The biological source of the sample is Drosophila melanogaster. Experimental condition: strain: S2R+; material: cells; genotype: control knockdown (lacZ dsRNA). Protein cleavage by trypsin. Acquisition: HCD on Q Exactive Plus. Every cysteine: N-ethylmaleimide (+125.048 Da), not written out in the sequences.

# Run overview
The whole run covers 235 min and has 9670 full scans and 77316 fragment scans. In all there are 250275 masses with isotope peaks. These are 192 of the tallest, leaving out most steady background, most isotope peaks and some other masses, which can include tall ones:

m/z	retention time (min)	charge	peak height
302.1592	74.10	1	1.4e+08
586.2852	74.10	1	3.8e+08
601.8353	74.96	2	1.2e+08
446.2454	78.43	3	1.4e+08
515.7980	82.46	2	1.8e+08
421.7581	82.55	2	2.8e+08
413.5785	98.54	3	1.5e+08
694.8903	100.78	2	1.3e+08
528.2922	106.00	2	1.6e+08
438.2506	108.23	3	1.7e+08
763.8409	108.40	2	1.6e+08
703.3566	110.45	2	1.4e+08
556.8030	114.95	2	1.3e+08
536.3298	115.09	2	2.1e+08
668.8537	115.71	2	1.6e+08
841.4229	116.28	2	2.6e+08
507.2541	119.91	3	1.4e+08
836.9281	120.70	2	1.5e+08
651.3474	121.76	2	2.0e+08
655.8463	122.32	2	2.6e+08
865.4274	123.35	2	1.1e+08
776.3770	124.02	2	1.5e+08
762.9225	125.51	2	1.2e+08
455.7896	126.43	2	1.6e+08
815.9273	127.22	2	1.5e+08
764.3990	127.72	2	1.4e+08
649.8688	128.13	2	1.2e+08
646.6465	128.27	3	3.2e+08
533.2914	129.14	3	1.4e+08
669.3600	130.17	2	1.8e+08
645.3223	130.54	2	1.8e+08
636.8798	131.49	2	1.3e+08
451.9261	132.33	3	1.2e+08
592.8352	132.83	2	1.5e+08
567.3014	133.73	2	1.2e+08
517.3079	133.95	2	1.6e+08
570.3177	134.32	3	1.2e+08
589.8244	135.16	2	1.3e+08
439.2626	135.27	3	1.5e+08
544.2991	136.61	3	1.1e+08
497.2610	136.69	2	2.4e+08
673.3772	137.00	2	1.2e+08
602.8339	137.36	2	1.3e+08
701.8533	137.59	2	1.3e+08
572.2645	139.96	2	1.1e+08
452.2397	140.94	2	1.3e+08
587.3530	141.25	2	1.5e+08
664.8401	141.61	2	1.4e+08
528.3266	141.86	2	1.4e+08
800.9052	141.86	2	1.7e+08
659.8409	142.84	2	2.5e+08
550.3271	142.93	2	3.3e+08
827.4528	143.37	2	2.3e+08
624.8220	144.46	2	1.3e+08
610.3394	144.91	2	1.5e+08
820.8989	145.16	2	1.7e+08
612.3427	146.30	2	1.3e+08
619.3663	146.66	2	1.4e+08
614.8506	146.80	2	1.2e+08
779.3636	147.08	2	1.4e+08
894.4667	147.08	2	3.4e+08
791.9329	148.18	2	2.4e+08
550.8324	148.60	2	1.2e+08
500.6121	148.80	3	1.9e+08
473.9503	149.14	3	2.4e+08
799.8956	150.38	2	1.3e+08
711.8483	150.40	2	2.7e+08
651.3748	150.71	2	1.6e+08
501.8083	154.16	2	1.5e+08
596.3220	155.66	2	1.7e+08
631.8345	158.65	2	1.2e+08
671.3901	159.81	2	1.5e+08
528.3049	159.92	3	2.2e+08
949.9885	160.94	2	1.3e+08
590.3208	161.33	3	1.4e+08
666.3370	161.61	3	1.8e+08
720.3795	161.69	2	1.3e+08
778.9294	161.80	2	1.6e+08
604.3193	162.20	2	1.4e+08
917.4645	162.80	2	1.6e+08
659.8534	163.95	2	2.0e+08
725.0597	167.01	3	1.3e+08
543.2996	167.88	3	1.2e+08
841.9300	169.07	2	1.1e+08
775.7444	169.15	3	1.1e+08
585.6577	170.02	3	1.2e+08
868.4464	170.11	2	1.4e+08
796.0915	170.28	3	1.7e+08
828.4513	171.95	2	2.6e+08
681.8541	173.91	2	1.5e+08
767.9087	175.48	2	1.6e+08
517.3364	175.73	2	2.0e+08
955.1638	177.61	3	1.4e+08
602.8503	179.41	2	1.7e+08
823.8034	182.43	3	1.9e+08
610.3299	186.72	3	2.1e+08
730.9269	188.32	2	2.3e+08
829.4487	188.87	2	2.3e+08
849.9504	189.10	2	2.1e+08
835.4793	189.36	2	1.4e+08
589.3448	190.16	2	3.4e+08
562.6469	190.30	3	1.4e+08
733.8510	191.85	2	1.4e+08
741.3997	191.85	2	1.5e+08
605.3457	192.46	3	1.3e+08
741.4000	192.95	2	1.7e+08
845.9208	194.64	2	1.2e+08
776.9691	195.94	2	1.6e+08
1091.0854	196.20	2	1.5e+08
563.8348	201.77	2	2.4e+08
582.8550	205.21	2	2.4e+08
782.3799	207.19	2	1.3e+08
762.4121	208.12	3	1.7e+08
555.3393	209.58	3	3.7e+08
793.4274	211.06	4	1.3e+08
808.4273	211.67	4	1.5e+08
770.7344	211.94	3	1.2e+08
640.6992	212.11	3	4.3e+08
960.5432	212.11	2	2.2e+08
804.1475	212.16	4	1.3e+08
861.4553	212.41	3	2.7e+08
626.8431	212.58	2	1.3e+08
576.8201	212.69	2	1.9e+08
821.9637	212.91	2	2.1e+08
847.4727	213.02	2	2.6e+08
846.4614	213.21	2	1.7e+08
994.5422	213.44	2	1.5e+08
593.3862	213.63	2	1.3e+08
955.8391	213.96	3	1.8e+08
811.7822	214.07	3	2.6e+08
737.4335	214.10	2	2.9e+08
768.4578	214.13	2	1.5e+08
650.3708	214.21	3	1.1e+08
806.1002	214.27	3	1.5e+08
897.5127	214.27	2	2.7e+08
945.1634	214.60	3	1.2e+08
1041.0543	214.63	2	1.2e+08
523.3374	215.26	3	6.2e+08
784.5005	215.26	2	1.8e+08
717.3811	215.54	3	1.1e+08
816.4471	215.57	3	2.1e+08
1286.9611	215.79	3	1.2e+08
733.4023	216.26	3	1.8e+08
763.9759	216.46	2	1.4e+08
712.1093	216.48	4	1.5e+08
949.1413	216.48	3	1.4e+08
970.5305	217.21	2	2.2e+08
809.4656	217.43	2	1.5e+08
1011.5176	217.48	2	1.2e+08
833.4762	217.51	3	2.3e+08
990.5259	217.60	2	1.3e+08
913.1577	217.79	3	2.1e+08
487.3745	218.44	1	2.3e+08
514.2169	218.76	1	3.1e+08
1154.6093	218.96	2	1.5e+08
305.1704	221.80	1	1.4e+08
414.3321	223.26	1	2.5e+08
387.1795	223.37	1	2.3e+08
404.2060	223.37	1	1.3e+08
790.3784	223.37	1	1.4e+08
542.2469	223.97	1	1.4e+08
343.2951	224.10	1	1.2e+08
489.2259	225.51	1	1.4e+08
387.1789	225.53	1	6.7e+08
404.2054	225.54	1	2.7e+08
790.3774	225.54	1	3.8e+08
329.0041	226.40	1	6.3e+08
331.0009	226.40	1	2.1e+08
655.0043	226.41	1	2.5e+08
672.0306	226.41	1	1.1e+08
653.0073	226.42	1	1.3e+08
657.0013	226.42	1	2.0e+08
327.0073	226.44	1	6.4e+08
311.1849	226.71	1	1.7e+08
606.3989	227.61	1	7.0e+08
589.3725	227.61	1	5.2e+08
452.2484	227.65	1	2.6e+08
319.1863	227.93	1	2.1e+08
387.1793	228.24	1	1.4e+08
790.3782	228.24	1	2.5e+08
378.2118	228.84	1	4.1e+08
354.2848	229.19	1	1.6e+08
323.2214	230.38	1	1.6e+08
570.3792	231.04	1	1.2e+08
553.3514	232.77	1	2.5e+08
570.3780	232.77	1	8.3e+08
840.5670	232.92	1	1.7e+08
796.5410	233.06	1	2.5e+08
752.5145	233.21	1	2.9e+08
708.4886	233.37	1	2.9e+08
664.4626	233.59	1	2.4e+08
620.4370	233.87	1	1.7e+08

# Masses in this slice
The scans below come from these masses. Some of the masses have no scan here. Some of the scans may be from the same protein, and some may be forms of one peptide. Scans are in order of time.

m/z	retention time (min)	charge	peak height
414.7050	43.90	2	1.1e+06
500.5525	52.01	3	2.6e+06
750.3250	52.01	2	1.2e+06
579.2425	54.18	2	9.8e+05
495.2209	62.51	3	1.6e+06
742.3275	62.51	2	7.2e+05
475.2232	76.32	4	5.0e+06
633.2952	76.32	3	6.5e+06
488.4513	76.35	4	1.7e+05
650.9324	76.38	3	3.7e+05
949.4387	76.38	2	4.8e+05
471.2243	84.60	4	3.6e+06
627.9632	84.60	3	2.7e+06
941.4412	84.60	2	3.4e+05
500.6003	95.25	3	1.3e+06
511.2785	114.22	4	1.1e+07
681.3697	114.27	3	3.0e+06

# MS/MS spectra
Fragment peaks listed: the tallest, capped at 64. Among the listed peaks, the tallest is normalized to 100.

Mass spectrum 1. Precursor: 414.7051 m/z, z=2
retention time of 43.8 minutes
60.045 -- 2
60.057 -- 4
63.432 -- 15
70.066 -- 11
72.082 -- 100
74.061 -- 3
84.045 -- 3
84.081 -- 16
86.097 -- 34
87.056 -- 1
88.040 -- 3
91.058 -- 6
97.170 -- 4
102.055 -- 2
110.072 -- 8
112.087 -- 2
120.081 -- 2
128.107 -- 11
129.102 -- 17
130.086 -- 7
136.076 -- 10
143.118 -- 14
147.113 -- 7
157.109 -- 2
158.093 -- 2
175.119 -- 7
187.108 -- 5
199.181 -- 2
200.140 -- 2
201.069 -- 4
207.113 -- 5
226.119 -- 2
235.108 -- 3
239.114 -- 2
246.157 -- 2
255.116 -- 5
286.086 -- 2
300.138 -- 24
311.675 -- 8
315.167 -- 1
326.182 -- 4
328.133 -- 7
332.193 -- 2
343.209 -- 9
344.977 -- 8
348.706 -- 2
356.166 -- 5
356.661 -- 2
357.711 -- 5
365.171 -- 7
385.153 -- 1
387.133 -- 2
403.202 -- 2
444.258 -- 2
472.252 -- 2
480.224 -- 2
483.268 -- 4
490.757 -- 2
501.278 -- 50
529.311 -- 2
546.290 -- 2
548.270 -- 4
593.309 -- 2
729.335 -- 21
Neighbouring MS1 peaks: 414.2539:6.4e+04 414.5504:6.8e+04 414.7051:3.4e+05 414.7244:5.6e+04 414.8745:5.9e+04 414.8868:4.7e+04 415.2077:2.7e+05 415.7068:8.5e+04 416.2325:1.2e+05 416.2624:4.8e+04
Putative peptide: VCGTPAR, 0.99
What each peak is: 175.119 [y1 +R]; 246.157 [y2 +A]; 343.209 [y3 +P]; 444.258 [y4 +T]; 501.278 [y5 +G]; 729.335 [y6 +C]; 365.171 [y6^2+]; 328.133 [b2 +VC]; 385.153 [b3 +G]; 157.109 [y1-18]; 158.093 [y1-17]; 326.182 [y3-17]; 483.268 [y5-18]; 356.166 [y6-18^2+]; 356.661 [y6-17^2+]; 300.138 [a2]; 286.086 [int CG]; 387.133 [int CGT]; 70.066 [imm P]; 72.082 [imm V]; 74.061 [imm T]; 112.087 [imm R-17]

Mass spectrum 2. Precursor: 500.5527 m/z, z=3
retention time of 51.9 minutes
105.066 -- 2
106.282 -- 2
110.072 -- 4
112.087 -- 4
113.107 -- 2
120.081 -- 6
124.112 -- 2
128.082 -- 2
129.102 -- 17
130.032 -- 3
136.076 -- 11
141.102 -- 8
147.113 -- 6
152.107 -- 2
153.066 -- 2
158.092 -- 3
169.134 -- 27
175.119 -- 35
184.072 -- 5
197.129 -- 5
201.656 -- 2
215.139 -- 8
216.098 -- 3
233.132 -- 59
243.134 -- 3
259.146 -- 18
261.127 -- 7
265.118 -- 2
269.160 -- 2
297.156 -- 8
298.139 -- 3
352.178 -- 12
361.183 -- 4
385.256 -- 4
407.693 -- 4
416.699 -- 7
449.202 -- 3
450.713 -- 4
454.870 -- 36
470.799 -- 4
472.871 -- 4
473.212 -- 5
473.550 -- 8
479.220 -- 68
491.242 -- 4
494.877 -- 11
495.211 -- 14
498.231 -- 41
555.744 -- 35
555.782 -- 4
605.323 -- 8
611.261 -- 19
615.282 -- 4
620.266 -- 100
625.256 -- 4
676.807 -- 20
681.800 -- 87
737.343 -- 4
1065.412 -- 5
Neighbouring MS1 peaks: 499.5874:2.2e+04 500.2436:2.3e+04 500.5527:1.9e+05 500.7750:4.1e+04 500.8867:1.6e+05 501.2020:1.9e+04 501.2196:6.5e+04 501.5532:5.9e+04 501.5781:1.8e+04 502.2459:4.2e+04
Putative peptide: M[+15.9949]IEDYEADRADR, 0.99
What each peak is: 175.119 [y1 +R]; 361.183 [y3 +AD]; 259.146 [y4^2+ +R]; 352.178 [y6^2+ +AD]; 416.699 [y7^2+ +E]; 498.231 [y8^2+ +Y]; 555.744 [y9^2+ +D]; 620.266 [y10^2+ +E]; 676.807 [y11^2+ +I]; 261.127 [b2 +M[+15.9949]I]; 158.092 [y1-17]; 615.282 [y5-17]; 407.693 [y7-18^2+]; 611.261 [y10-18^2+]; 197.129 [b2-64]; 233.132 [a2]; 479.220 [prec-64^3+]; 494.877 [prec-17^3+]; 215.139 [int IE-28]; 243.134 [int IE]; 112.087 [imm R-17]; 136.076 [imm Y]; 495.211 [prec-17^3+ isotope]

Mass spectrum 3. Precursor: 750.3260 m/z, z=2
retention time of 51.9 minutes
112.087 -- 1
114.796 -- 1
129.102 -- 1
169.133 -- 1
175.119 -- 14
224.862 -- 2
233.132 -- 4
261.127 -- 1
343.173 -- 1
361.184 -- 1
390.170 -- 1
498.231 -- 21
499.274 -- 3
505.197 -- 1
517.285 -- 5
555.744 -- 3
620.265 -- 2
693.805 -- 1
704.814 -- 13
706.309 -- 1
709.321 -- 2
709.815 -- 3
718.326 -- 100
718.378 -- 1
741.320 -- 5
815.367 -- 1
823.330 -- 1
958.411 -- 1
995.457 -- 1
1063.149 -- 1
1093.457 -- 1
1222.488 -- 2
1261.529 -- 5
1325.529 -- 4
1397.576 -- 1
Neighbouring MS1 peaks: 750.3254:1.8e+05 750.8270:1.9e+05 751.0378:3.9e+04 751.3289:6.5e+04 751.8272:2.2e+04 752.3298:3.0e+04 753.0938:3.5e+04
Same neutral mass as scan 2, at another charge and at about the same time. Shared peaks include scan 2's b2, y1, y3, y8^2+, y9^2+ and y10^2+.
Putative peptide: M[+15.9949]IEDYEADRADR, 0.99
What each peak is: 175.119 [y1 +R]; 361.184 [y3 +AD]; 517.285 [y4 +R]; 995.457 [y8]; 498.231 [y8^2+]; 555.744 [y9^2+ +D]; 620.265 [y10^2+ +E]; 261.127 [b2 +M[+15.9949]I]; 390.170 [b3 +E]; 505.197 [b4 +D]; 1325.529 [b11]; 343.173 [y3-18]; 499.274 [y4-18]; 815.367 [y7-17]; 1093.457 [y9-17]; 1222.488 [y10-17]; 1261.529 [b11-64]; 233.132 [a2]; 718.326 [prec-64^2+]; 741.320 [prec-18^2+]; 112.087 [imm R-17]

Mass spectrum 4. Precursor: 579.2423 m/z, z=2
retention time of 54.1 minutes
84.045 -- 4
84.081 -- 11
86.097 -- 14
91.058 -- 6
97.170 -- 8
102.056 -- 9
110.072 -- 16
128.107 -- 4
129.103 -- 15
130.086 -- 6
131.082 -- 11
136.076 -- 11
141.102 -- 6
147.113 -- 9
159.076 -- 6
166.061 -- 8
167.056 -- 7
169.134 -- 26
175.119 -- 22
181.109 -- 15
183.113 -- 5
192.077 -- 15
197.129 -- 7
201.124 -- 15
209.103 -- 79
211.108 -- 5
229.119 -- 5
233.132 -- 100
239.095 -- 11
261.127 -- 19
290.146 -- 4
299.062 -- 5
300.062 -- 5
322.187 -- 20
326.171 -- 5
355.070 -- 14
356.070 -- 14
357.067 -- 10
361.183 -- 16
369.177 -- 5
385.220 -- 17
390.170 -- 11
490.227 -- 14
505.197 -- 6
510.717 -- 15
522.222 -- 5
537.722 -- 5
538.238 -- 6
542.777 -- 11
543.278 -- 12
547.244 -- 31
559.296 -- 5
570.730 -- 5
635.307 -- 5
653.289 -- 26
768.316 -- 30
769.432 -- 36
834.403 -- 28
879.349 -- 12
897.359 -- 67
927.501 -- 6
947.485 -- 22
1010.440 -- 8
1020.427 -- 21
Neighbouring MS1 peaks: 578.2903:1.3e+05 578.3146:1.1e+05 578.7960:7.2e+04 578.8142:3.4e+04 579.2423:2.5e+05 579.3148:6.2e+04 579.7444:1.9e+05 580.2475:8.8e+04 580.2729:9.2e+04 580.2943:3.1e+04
Compared with scan 2, this peptide measures about 342.17 Da lighter. Shared peaks include that scan's b2, y1 and y3.
Putative peptide: M[+15.9949]IEDYEADR, 0.99
What each peak is: 175.119 [y1 +R]; 290.146 [y2 +D]; 361.183 [y3 +A]; 490.227 [y4 +E]; 653.289 [y5 +Y]; 768.316 [y6 +D]; 897.359 [y7 +E]; 1010.440 [y8 +I]; 261.127 [b2 +M[+15.9949]I]; 390.170 [b3 +E]; 505.197 [b4 +D]; 879.349 [y7-18]; 197.129 [b2-64]; 326.171 [b3-64]; 233.132 [a2]; 547.244 [prec-64^2+]; 570.730 [prec-17^2+]; 84.045 [imm E-18]; 86.097 [imm L/I]; 102.056 [imm E]; 136.076 [imm Y]

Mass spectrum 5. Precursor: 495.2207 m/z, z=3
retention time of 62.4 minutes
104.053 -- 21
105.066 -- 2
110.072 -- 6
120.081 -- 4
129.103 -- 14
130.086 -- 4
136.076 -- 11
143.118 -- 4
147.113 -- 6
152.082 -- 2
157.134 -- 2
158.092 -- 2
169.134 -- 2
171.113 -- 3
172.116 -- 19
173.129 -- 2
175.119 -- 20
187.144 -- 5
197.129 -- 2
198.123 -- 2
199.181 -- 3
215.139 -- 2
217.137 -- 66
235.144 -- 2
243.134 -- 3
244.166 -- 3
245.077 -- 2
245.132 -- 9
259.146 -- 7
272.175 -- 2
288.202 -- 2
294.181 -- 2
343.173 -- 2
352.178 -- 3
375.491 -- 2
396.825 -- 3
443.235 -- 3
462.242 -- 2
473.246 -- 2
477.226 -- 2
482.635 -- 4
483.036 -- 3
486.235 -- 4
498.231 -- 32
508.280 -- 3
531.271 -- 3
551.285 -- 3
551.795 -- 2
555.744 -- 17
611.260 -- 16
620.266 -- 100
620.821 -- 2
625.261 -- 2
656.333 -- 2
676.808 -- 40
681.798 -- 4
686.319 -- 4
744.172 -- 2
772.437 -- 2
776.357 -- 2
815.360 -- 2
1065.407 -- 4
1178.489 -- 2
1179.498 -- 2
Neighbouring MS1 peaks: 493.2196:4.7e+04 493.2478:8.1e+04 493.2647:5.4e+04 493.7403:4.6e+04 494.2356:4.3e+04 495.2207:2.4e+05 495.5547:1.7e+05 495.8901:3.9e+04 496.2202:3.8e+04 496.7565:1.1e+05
Relative to scan 2, this peptide measures about 16.00 Da lighter. The peaks in common include scan 2's y1, y4^2+, y6^2+, y8^2+, y9^2+, y10^2+ and y11^2+. Shifted by that mass: that scan's b2 to 245.132.
Putative peptide: MIEDYEADRADR, 0.99
What each peak is: 175.119 [y1 +R]; 259.146 [y4^2+ +RAD]; 352.178 [y6^2+ +AD]; 498.231 [y8^2+ +YE]; 555.744 [y9^2+ +D]; 620.266 [y10^2+ +E]; 676.808 [y11^2+ +I]; 245.132 [b2 +MI]; 158.092 [y1-17]; 343.173 [y3-18]; 686.319 [y6-17]; 815.360 [y7-17]; 611.260 [y10-18^2+]; 217.137 [a2]; 215.139 [int IE-28]; 243.134 [int IE]; 245.077 [int ED]; 104.053 [imm M]; 136.076 [imm Y]

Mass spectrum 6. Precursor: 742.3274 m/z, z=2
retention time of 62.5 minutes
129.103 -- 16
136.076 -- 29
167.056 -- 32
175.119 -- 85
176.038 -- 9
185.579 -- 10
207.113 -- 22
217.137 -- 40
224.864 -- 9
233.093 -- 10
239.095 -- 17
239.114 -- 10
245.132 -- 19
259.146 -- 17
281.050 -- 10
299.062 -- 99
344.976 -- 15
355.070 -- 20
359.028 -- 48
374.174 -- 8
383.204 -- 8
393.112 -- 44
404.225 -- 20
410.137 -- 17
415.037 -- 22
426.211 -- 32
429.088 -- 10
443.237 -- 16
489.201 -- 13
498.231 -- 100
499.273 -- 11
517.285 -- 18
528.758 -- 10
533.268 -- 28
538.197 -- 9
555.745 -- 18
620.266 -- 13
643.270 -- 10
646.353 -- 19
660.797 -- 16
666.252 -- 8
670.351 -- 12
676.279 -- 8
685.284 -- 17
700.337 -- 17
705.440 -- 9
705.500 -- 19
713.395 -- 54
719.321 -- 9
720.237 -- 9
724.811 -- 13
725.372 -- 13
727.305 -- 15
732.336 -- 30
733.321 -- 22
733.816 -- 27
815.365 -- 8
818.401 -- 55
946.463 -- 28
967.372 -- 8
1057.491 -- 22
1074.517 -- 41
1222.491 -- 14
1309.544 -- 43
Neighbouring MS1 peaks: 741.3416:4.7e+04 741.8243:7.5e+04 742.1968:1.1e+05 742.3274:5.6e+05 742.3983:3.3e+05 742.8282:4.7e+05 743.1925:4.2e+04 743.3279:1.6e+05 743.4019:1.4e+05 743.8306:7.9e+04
Same neutral mass as scan 5, in a different charge state and at about the same time. The peaks in common include scan 5's b2, y1, y8^2+, y9^2+ and y10^2+.
Putative peptide: MIEDYEADRADR, 0.90
What each peak is: 175.119 [y1 +R]; 517.285 [y4 +RAD]; 498.231 [y8^2+]; 555.745 [y9^2+ +D]; 620.266 [y10^2+ +E]; 245.132 [b2 +MI]; 374.174 [b3 +E]; 489.201 [b4 +D]; 967.372 [b8]; 1309.544 [b11 +RAD]; 499.273 [y4-18]; 815.365 [y7-17]; 1222.491 [y10-17]; 217.137 [a2]; 733.321 [prec-18^2+]; 733.816 [prec-17^2+]; 136.076 [imm Y]

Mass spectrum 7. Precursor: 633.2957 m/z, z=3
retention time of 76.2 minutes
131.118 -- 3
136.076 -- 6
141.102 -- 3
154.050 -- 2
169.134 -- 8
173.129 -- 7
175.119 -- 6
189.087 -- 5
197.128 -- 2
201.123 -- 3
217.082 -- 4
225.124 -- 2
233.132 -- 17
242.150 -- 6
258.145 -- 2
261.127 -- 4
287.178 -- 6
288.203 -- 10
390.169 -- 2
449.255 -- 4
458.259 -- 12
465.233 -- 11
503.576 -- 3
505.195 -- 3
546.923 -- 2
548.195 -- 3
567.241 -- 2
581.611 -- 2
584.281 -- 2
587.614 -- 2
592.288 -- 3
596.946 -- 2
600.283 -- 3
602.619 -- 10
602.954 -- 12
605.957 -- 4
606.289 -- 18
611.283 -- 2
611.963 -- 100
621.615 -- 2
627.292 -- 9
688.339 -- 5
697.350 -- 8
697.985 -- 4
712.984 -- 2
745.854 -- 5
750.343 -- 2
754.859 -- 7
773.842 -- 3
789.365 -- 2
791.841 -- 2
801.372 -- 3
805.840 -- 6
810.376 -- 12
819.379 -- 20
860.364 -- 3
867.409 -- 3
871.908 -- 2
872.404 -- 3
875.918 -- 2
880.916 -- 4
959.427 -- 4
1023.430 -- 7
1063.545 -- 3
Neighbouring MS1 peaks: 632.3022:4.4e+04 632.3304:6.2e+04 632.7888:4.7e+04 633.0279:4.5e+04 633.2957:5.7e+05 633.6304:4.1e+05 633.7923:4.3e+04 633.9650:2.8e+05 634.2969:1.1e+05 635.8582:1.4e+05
Against scan 3, this peptide measures about 398.23 Da heavier. Recurring here: that scan's b2, b3, b4 and y1. Shifted by that mass, divided by the ion's charge: that scan's y8^2+ to 697.350 (y11^2+ here), y9^2+ to 754.859 (y12^2+ here), y10^2+ to 819.379 (y13^2+ here).
Putative peptide: M[+15.9949]IEDYEADRADRELR, 0.99
What each peak is: 175.119 [y1 +R]; 288.203 [y2 +L]; 287.178 [y4^2+ +RE]; 458.259 [y7^2+ +RAD]; 697.350 [y11^2+]; 754.859 [y12^2+ +D]; 503.576 [y12^3+]; 819.379 [y13^2+ +E]; 875.918 [y14^2+ +I]; 584.281 [y14^3+]; 261.127 [b2 +M[+15.9949]I]; 390.169 [b3 +E]; 505.195 [b4 +D]; 805.840 [b13^2+]; 449.255 [y7-18^2+]; 688.339 [y11-18^2+]; 745.854 [y12-18^2+]; 810.376 [y13-18^2+]; 867.409 [y14-17^2+]; 197.128 [b2-64]; 233.132 [a2]; 611.963 [prec-64^3+]; 627.292 [prec-18^3+]; 136.076 [imm Y]

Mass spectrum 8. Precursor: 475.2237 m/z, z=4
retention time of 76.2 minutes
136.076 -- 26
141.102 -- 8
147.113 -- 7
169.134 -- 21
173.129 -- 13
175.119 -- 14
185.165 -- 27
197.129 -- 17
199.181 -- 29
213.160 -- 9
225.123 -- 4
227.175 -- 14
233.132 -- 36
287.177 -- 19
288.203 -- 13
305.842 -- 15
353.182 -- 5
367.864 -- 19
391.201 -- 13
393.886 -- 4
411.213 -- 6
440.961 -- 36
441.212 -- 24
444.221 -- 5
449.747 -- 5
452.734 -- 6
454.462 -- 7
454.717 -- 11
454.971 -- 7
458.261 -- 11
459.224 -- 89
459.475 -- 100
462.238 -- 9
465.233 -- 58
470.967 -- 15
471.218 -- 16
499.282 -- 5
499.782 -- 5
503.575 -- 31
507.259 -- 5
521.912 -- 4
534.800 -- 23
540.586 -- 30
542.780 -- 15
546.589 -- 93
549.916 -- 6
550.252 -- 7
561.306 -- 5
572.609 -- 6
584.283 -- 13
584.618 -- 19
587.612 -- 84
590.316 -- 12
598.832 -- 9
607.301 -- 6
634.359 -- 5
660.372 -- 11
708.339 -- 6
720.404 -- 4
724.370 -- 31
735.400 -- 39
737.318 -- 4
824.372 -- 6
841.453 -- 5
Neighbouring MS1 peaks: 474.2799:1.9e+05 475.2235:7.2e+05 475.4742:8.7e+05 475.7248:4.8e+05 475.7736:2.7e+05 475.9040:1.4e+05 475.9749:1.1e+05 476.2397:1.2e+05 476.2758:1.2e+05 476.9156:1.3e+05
Same neutral mass as scan 7, at another charge and at about the same time. The peaks in common include scan 7's y1, y2, y4^2+, y7^2+, y12^3+ and y14^3+.
Putative peptide: M[+15.9949]IEDYEADRADRELR, 0.98
What each peak is: 175.119 [y1 +R]; 288.203 [y2 +L]; 287.177 [y4^2+ +RE]; 458.261 [y7^2+ +RAD]; 305.842 [y7^3+]; 367.864 [y9^3+ +AD]; 465.233 [y11^3+ +YE]; 503.575 [y12^3+ +D]; 546.589 [y13^3+ +E]; 584.283 [y14^3+ +I]; 449.747 [y7-17^2+]; 507.259 [y8-17^2+]; 542.780 [y9-17^2+]; 607.301 [y10-17^2+]; 197.129 [b2-64]; 233.132 [a2]; 459.224 [prec-64^4+]; 470.967 [prec-17^4+]; 136.076 [imm Y]; 459.475 [prec-64^4+ isotope]; 471.218 [prec-17^4+ isotope]; 584.618 [y14^3+ isotope]

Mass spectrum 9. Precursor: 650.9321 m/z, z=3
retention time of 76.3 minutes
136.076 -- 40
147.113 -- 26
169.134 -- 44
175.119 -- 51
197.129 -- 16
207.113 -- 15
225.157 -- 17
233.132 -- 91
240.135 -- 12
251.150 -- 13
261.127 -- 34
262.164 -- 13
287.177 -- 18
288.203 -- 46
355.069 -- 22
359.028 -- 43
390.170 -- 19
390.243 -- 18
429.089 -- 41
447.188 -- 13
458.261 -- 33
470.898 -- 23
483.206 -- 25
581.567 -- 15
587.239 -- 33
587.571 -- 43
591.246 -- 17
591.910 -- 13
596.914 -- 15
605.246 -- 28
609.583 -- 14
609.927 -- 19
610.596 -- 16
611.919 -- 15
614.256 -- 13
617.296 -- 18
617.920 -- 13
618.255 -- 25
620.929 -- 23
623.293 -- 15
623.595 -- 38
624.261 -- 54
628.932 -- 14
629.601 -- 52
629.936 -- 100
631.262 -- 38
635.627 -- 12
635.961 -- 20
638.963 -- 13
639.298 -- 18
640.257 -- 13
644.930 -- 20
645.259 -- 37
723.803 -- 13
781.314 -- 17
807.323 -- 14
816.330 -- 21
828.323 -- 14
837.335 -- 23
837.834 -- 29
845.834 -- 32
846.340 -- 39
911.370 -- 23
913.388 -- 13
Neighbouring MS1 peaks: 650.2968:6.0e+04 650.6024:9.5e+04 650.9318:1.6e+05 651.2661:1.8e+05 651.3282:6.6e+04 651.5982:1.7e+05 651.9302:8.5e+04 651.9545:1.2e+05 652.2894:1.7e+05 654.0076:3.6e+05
Against scan 8, this peptide measures about 52.91 Da heavier. The peaks in common include scan 8's y1, y2, y4^2+ and y7^2+.
Putative peptide: M[+15.9949]IEDYEADRADRELR, carrying an iron(III) ion in place of three protons (+52.911 Da) at an undetermined site, 0.90
What each peak is: 175.119 [y1 +R]; 288.203 [y2 +L]; 287.177 [y4^2+ +RE]; 458.261 [y7^2+ +RAD]; 723.803 [y11^2+]; 781.314 [y12^2+ +D]; 845.834 [y13^2+ +E]; 261.127 [b2 +M[+15.9949]I]; 390.170 [b3 +E]; 197.129 [b2-64]; 233.132 [a2]; 629.601 [prec-64^3+]; 644.930 [prec-18^3+]; 645.259 [prec-17^3+]; 136.076 [imm Y]; 629.936 [prec-64^3+ isotope]; 846.340 [y13^2+ isotope]

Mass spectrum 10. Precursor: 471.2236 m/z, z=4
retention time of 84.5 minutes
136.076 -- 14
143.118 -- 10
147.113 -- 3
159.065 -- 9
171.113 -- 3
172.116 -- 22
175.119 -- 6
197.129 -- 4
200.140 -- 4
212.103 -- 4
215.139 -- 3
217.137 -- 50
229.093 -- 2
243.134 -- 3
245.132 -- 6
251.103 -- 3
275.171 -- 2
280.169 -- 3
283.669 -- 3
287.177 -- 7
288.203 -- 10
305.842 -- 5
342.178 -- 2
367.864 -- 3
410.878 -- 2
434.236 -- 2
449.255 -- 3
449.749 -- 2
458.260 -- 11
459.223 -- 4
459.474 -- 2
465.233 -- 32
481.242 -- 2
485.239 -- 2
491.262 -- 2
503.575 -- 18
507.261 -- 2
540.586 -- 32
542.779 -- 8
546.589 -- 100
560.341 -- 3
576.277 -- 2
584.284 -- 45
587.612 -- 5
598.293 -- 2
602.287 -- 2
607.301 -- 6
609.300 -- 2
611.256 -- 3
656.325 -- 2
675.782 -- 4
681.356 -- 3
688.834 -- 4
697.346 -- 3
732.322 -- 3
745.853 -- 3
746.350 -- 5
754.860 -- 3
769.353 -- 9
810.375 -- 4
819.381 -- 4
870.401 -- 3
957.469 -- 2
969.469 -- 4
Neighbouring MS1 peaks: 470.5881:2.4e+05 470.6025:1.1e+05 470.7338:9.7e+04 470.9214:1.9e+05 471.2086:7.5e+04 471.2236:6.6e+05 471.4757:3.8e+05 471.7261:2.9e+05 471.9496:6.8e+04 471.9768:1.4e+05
Against scan 7, the neutral mass is about 16.00 Da lighter. Shared peaks include that scan's y2, y4^2+, y7^2+, y11^2+, y12^2+, y12^3+, y13^2+ and y14^3+. Shifted by that mass: scan 7's b2 to 245.132.
Putative peptide: MIEDYEADRADRELR, 0.99
What each peak is: 175.119 [y1 +R]; 288.203 [y2 +L]; 287.177 [y4^2+ +RE]; 458.260 [y7^2+ +RAD]; 305.842 [y7^3+]; 367.864 [y9^3+ +AD]; 410.878 [y10^3+ +E]; 697.346 [y11^2+ +Y]; 465.233 [y11^3+]; 754.860 [y12^2+ +D]; 503.575 [y12^3+]; 819.381 [y13^2+ +E]; 546.589 [y13^3+]; 584.284 [y14^3+ +I]; 245.132 [b2 +MI]; 449.255 [y7-18^2+]; 449.749 [y7-17^2+]; 507.261 [y8-17^2+]; 542.779 [y9-17^2+]; 607.301 [y10-17^2+]; 688.834 [y11-17^2+]; 745.853 [y12-18^2+]; 746.350 [y12-17^2+]; 810.375 [y13-18^2+]; 217.137 [a2]; 215.139 [int IE-28]; 243.134 [int IE]; 136.076 [imm Y]

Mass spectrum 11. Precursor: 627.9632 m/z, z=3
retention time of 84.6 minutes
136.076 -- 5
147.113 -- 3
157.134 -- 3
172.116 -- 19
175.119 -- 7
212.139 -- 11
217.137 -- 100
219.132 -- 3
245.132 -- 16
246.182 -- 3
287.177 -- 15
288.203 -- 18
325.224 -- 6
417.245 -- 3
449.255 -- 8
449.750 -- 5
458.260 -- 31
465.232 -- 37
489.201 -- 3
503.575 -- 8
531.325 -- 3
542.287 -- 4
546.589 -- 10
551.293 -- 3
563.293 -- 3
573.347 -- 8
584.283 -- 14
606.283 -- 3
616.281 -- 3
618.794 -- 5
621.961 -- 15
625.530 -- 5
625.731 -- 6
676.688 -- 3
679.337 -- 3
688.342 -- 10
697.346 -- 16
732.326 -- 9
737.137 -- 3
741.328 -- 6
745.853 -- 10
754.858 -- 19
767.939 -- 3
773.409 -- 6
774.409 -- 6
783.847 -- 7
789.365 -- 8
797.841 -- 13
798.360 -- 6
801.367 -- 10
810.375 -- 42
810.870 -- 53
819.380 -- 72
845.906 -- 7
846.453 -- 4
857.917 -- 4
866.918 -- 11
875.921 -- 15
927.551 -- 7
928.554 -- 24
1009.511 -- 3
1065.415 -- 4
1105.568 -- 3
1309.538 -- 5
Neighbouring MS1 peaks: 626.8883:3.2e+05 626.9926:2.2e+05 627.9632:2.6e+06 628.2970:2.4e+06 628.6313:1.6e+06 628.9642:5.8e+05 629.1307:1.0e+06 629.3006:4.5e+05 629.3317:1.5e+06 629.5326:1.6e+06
The same neutral mass as scan 10, at another charge and at about the same time. Recurring here: scan 10's y4^2+, y7^2+, y11^2+, y12^2+, y12^3+, y13^2+, y13^3+ and y14^3+.
Putative peptide: MIEDYEADRADRELR, 0.99
What each peak is: 175.119 [y1 +R]; 288.203 [y2 +L]; 417.245 [y3 +E]; 573.347 [y4 +R]; 287.177 [y4^2+]; 458.260 [y7^2+ +RAD]; 551.293 [y9^2+ +AD]; 697.346 [y11^2+ +YE]; 754.858 [y12^2+ +D]; 503.575 [y12^3+]; 819.380 [y13^2+ +E]; 546.589 [y13^3+]; 875.921 [y14^2+ +I]; 584.283 [y14^3+]; 245.132 [b2 +MI]; 489.201 [b4 +ED]; 1309.538 [b11]; 797.841 [b13^2+ +RE]; 449.255 [y7-18^2+]; 449.750 [y7-17^2+]; 542.287 [y9-18^2+]; 688.342 [y11-18^2+]; 745.853 [y12-18^2+]; 810.375 [y13-18^2+]; 810.870 [y13-17^2+]; 866.918 [y14-18^2+]; 217.137 [a2]; 621.961 [prec-18^3+]; 136.076 [imm Y]

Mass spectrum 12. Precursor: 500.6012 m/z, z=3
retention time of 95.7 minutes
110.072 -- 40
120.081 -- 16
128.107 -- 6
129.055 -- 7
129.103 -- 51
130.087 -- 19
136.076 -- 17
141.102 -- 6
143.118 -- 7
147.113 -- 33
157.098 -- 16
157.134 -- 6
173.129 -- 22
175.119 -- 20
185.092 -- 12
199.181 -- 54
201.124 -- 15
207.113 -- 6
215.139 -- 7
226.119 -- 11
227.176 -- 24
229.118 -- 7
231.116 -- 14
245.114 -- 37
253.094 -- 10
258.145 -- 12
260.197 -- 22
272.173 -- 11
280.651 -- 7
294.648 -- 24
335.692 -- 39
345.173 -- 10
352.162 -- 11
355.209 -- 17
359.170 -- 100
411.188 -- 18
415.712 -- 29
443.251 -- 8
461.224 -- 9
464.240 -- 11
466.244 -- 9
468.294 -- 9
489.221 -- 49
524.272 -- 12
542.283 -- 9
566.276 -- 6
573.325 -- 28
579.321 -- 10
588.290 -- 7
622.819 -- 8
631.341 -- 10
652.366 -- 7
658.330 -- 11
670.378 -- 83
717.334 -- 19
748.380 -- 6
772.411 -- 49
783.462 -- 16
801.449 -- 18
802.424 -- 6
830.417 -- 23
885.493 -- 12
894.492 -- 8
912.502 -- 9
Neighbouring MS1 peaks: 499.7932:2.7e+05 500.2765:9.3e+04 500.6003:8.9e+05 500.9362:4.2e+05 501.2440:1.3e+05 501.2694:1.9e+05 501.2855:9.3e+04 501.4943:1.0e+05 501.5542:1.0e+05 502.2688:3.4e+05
Putative peptide: HDVHVELPPSELK, 0.99
What each peak is: 147.113 [y1 +K]; 260.197 [y2 +L]; 573.325 [y5 +PSE]; 670.378 [y6 +P]; 335.692 [y6^2+]; 783.462 [y7 +L]; 912.502 [y8 +E]; 253.094 [b2 +HD]; 352.162 [b3 +V]; 489.221 [b4 +H]; 245.114 [b4^2+]; 588.290 [b5 +V]; 294.648 [b5^2+]; 717.334 [b6 +E]; 359.170 [b6^2+]; 830.417 [b7 +L]; 415.712 [b7^2+]; 464.240 [b8^2+ +P]; 129.103 [y1-18]; 130.087 [y1-17]; 652.366 [y6-18]; 894.492 [y8-18]; 461.224 [a4]; 802.424 [a7]; 157.098 [int PS-28]; 185.092 [int PS]; 201.124 [int VE-28]; 229.118 [int VE]; 411.188 [int PPSE]; 524.272 [int PPSEL]; 110.072 [imm H]

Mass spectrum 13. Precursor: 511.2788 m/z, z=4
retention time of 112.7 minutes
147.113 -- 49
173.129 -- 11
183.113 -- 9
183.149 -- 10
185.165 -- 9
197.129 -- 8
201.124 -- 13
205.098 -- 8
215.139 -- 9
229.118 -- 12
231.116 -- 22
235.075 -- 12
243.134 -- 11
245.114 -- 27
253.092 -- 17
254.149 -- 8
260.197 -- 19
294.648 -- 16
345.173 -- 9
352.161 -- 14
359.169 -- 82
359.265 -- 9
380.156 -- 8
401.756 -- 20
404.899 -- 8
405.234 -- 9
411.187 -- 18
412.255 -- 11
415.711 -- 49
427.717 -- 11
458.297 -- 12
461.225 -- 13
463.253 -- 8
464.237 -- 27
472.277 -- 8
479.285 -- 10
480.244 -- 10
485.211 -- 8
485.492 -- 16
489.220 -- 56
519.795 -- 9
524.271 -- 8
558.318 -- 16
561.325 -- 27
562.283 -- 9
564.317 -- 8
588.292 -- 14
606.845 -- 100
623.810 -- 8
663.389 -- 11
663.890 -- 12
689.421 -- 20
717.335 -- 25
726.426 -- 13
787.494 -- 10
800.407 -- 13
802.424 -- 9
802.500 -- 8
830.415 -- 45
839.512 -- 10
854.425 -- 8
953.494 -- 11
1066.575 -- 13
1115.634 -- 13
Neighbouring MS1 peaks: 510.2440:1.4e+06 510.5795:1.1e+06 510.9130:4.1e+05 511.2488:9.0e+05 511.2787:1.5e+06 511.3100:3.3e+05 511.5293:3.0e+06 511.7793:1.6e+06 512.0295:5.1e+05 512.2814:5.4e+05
Against scan 12, this peptide measures about 542.30 Da heavier. Shared peaks include scan 12's b5^2+, b6, b6^2+, b7, b7^2+, b8^2+, y1 and y2. Moved by the same mass, divided by the ion's charge: that scan's y5 to 1115.634 (y10 here), y6^2+ to 606.845 (y11^2+ here).
Putative peptide: HDVHVELPPSELKSDVIK, 0.99
What each peak is: 147.113 [y1 +K]; 260.197 [y2 +I]; 359.265 [y3 +V]; 561.325 [y5 +SD]; 689.421 [y6 +K]; 802.500 [y7 +L]; 401.756 [y7^2+]; 1115.634 [y10 +PSE]; 558.318 [y10^2+]; 606.845 [y11^2+ +P]; 404.899 [y11^3+]; 663.389 [y12^2+ +L]; 564.317 [y15^3+ +HVE]; 253.092 [b2 +HD]; 352.161 [b3 +V]; 489.220 [b4 +H]; 245.114 [b4^2+]; 588.292 [b5 +V]; 294.648 [b5^2+]; 717.335 [b6 +E]; 359.169 [b6^2+]; 830.415 [b7 +L]; 415.711 [b7^2+]; 464.237 [b8^2+ +P]; 461.225 [a4]; 802.424 [a7]; 201.124 [int VE-28]; 215.139 [int EL-28]; 229.118 [int VE]; 243.134 [int EL]; 411.187 [int PPSE]; 524.271 [int PPSEL]; 405.234 [y11^3+ isotope]; 663.890 [y12^2+ isotope]

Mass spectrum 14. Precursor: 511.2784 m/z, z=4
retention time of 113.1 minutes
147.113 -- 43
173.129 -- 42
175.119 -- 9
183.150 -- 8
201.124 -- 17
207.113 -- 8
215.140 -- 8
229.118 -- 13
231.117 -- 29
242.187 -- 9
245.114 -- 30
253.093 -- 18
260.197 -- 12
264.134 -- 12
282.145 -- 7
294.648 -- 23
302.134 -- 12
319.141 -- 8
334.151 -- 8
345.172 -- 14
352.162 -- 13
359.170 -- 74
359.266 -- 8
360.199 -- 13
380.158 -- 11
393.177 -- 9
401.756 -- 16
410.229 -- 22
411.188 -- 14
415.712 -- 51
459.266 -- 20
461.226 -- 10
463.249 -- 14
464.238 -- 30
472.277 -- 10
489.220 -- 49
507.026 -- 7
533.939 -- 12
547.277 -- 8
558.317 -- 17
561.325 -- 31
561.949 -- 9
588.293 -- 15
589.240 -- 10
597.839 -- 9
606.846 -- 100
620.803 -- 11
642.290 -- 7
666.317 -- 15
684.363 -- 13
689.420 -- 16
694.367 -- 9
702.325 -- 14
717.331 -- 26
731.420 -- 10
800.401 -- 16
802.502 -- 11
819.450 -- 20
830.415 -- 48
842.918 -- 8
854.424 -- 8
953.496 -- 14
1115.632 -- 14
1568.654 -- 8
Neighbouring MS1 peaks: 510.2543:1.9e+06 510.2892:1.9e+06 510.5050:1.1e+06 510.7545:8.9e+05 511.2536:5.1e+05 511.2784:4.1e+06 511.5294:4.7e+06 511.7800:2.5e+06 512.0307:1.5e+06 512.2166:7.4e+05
Same precursor as scan 13 and at about the same time. The peaks in common include that scan's y3, y5, y6, y7, y7^2+, y10, y10^2+ and y11^2+.
Putative peptide: HDVHVELPPSELKSDVIK, 0.99
What each peak is: 147.113 [y1 +K]; 260.197 [y2 +I]; 359.266 [y3 +V]; 561.325 [y5 +SD]; 689.420 [y6 +K]; 802.502 [y7 +L]; 401.756 [y7^2+]; 1115.632 [y10 +PSE]; 558.317 [y10^2+]; 606.846 [y11^2+ +P]; 253.093 [b2 +HD]; 352.162 [b3 +V]; 489.220 [b4 +H]; 245.114 [b4^2+]; 588.293 [b5 +V]; 294.648 [b5^2+]; 717.331 [b6 +E]; 359.170 [b6^2+]; 830.415 [b7 +L]; 415.712 [b7^2+]; 464.238 [b8^2+ +P]; 620.803 [b11^2+ +PSE]; 561.949 [b15^3+]; 242.187 [y2-18]; 597.839 [y11-18^2+]; 334.151 [b3-18]; 547.277 [b10-18^2+]; 461.226 [a4]; 507.026 [prec-17^4+]; 201.124 [int VE-28]; 229.118 [int VE]; 264.134 [int PPS-18]; 282.145 [int PPS]; 302.134 [int SDV]; 411.188 [int PPSE]

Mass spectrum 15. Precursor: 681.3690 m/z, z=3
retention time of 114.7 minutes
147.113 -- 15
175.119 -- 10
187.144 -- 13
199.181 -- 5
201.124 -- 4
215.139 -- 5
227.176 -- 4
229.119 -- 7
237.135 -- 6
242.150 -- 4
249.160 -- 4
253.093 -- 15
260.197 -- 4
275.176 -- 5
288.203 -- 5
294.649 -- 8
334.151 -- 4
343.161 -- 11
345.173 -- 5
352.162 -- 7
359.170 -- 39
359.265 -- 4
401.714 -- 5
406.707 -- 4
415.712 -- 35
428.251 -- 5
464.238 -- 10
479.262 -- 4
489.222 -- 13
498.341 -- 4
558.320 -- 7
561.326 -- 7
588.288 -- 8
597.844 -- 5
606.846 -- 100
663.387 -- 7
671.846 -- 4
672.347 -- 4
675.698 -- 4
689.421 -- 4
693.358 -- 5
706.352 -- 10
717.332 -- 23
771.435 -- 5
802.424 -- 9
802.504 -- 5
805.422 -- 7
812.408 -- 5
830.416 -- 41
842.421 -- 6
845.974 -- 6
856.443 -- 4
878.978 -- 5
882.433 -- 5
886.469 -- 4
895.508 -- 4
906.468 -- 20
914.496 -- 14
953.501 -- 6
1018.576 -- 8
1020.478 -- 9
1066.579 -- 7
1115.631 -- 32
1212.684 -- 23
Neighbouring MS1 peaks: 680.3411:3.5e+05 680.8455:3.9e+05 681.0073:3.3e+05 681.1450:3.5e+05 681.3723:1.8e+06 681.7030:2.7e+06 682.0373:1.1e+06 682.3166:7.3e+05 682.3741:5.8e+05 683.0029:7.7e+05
The same neutral mass as scan 14, in a different charge state, but 2 min later. The peaks in common include that scan's y2, y3, y5, y6, y7, y10, y10^2+ and y11^2+.
Putative peptide: HDVHVELPPSELKSDVIK, 0.99
What each peak is: 147.113 [y1 +K]; 260.197 [y2 +I]; 359.265 [y3 +V]; 561.326 [y5 +SD]; 689.421 [y6 +K]; 802.504 [y7 +L]; 1018.576 [y9 +SE]; 1115.631 [y10 +P]; 558.320 [y10^2+]; 1212.684 [y11 +P]; 606.846 [y11^2+]; 663.387 [y12^2+ +L]; 845.974 [y15^2+ +HVE]; 895.508 [y16^2+ +V]; 253.093 [b2 +HD]; 352.162 [b3 +V]; 489.222 [b4 +H]; 588.288 [b5 +V]; 294.649 [b5^2+]; 717.332 [b6 +E]; 359.170 [b6^2+]; 830.416 [b7 +L]; 415.712 [b7^2+]; 464.238 [b8^2+ +P]; 842.421 [b15^2+]; 597.844 [y11-18^2+]; 334.151 [b3-18]; 812.408 [b7-18]; 406.707 [b7-18^2+]; 802.424 [a7]; 675.698 [prec-17^3+]; 201.124 [int VE-28]; 229.119 [int VE]; 237.135 [int VH]; 479.262 [int HVEL]

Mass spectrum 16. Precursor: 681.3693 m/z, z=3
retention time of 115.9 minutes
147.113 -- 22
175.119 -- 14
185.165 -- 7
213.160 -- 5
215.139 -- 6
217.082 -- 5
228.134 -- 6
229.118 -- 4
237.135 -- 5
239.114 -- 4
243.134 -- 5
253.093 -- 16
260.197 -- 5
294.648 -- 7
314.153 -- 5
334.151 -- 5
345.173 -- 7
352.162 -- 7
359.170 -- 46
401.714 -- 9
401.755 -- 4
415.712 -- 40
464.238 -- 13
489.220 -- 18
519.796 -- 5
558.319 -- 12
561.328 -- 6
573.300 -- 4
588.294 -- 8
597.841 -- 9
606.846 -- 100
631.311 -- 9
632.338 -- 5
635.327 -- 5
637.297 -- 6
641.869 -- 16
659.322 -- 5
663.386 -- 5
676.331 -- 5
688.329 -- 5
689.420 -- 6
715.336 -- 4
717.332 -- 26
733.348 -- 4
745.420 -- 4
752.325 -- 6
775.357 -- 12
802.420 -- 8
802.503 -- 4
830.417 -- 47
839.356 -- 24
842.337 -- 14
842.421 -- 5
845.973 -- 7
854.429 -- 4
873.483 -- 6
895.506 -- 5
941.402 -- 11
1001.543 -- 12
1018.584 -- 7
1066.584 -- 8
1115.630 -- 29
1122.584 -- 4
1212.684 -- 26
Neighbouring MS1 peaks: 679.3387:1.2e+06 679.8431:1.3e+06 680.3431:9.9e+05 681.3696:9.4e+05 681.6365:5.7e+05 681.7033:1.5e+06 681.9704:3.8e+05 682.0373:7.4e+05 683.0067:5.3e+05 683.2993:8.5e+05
The same neutral mass as scan 13, in a different charge state, but 3 min later. The peaks in common include that scan's y5, y6, y7, y7^2+, y10, y10^2+, y11^2+ and y12^2+.
Putative peptide: HDVHVELPPSELKSDVIK, 0.99
What each peak is: 147.113 [y1 +K]; 260.197 [y2 +I]; 561.328 [y5 +SDV]; 689.420 [y6 +K]; 802.503 [y7 +L]; 401.755 [y7^2+]; 1018.584 [y9 +SE]; 1115.630 [y10 +P]; 558.319 [y10^2+]; 1212.684 [y11 +P]; 606.846 [y11^2+]; 663.386 [y12^2+ +L]; 845.973 [y15^2+ +HVE]; 895.506 [y16^2+ +V]; 253.093 [b2 +HD]; 352.162 [b3 +V]; 489.220 [b4 +H]; 588.294 [b5 +V]; 294.648 [b5^2+]; 717.332 [b6 +E]; 359.170 [b6^2+]; 830.417 [b7 +L]; 415.712 [b7^2+]; 464.238 [b8^2+ +P]; 842.421 [b15^2+]; 1001.543 [y9-17]; 597.841 [y11-18^2+]; 334.151 [b3-18]; 802.420 [a7]; 185.165 [int VI-28]; 213.160 [int VI]; 215.139 [int EL-28]; 217.082 [int SE]; 229.118 [int VE]; 237.135 [int VH]; 243.134 [int EL]

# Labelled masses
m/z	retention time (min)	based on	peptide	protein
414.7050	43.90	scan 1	VCGTPAR	Dp1
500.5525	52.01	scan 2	M[+15.9949]IEDYEADRADR	Dp1
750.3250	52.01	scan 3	M[+15.9949]IEDYEADRADR	Dp1
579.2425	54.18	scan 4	M[+15.9949]IEDYEADR	Dp1
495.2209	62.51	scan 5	MIEDYEADRADR	Dp1
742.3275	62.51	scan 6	MIEDYEADRADR	Dp1
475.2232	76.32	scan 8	M[+15.9949]IEDYEADRADRELR	Dp1
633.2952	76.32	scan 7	M[+15.9949]IEDYEADRADRELR	Dp1
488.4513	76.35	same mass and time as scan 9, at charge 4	M[+15.9949]IEDYEADRADRELR with an iron(III) ion in place of three protons (+52.911 Da) (unlocalised)	Dp1
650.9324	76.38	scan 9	M[+15.9949]IEDYEADRADRELR and an iron(III) ion in place of three protons (+52.911 Da), position not fixed by the fragments	Dp1
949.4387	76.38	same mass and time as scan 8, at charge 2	M[+15.9949]IEDYEADRADRELR	Dp1
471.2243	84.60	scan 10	MIEDYEADRADRELR	Dp1
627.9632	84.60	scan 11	MIEDYEADRADRELR	Dp1
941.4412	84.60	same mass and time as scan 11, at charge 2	MIEDYEADRADRELR	Dp1
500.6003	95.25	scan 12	HDVHVELPPSELK	Dp1
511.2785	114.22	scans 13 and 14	HDVHVELPPSELKSDVIK	Dp1
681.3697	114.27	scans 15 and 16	HDVHVELPPSELKSDVIK	Dp1

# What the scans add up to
- Scans 1, 2, 3, 4, 5, 6, 7, 8, 9, 10, 11, 12, 13, 14, 15 and 16: 6 peptides of Dodeca-satellite-binding protein 1, isoform A (Dp1, Q7KN75). These scans cover residues 1023-1047 and 1058-1072 of its 1301 residues.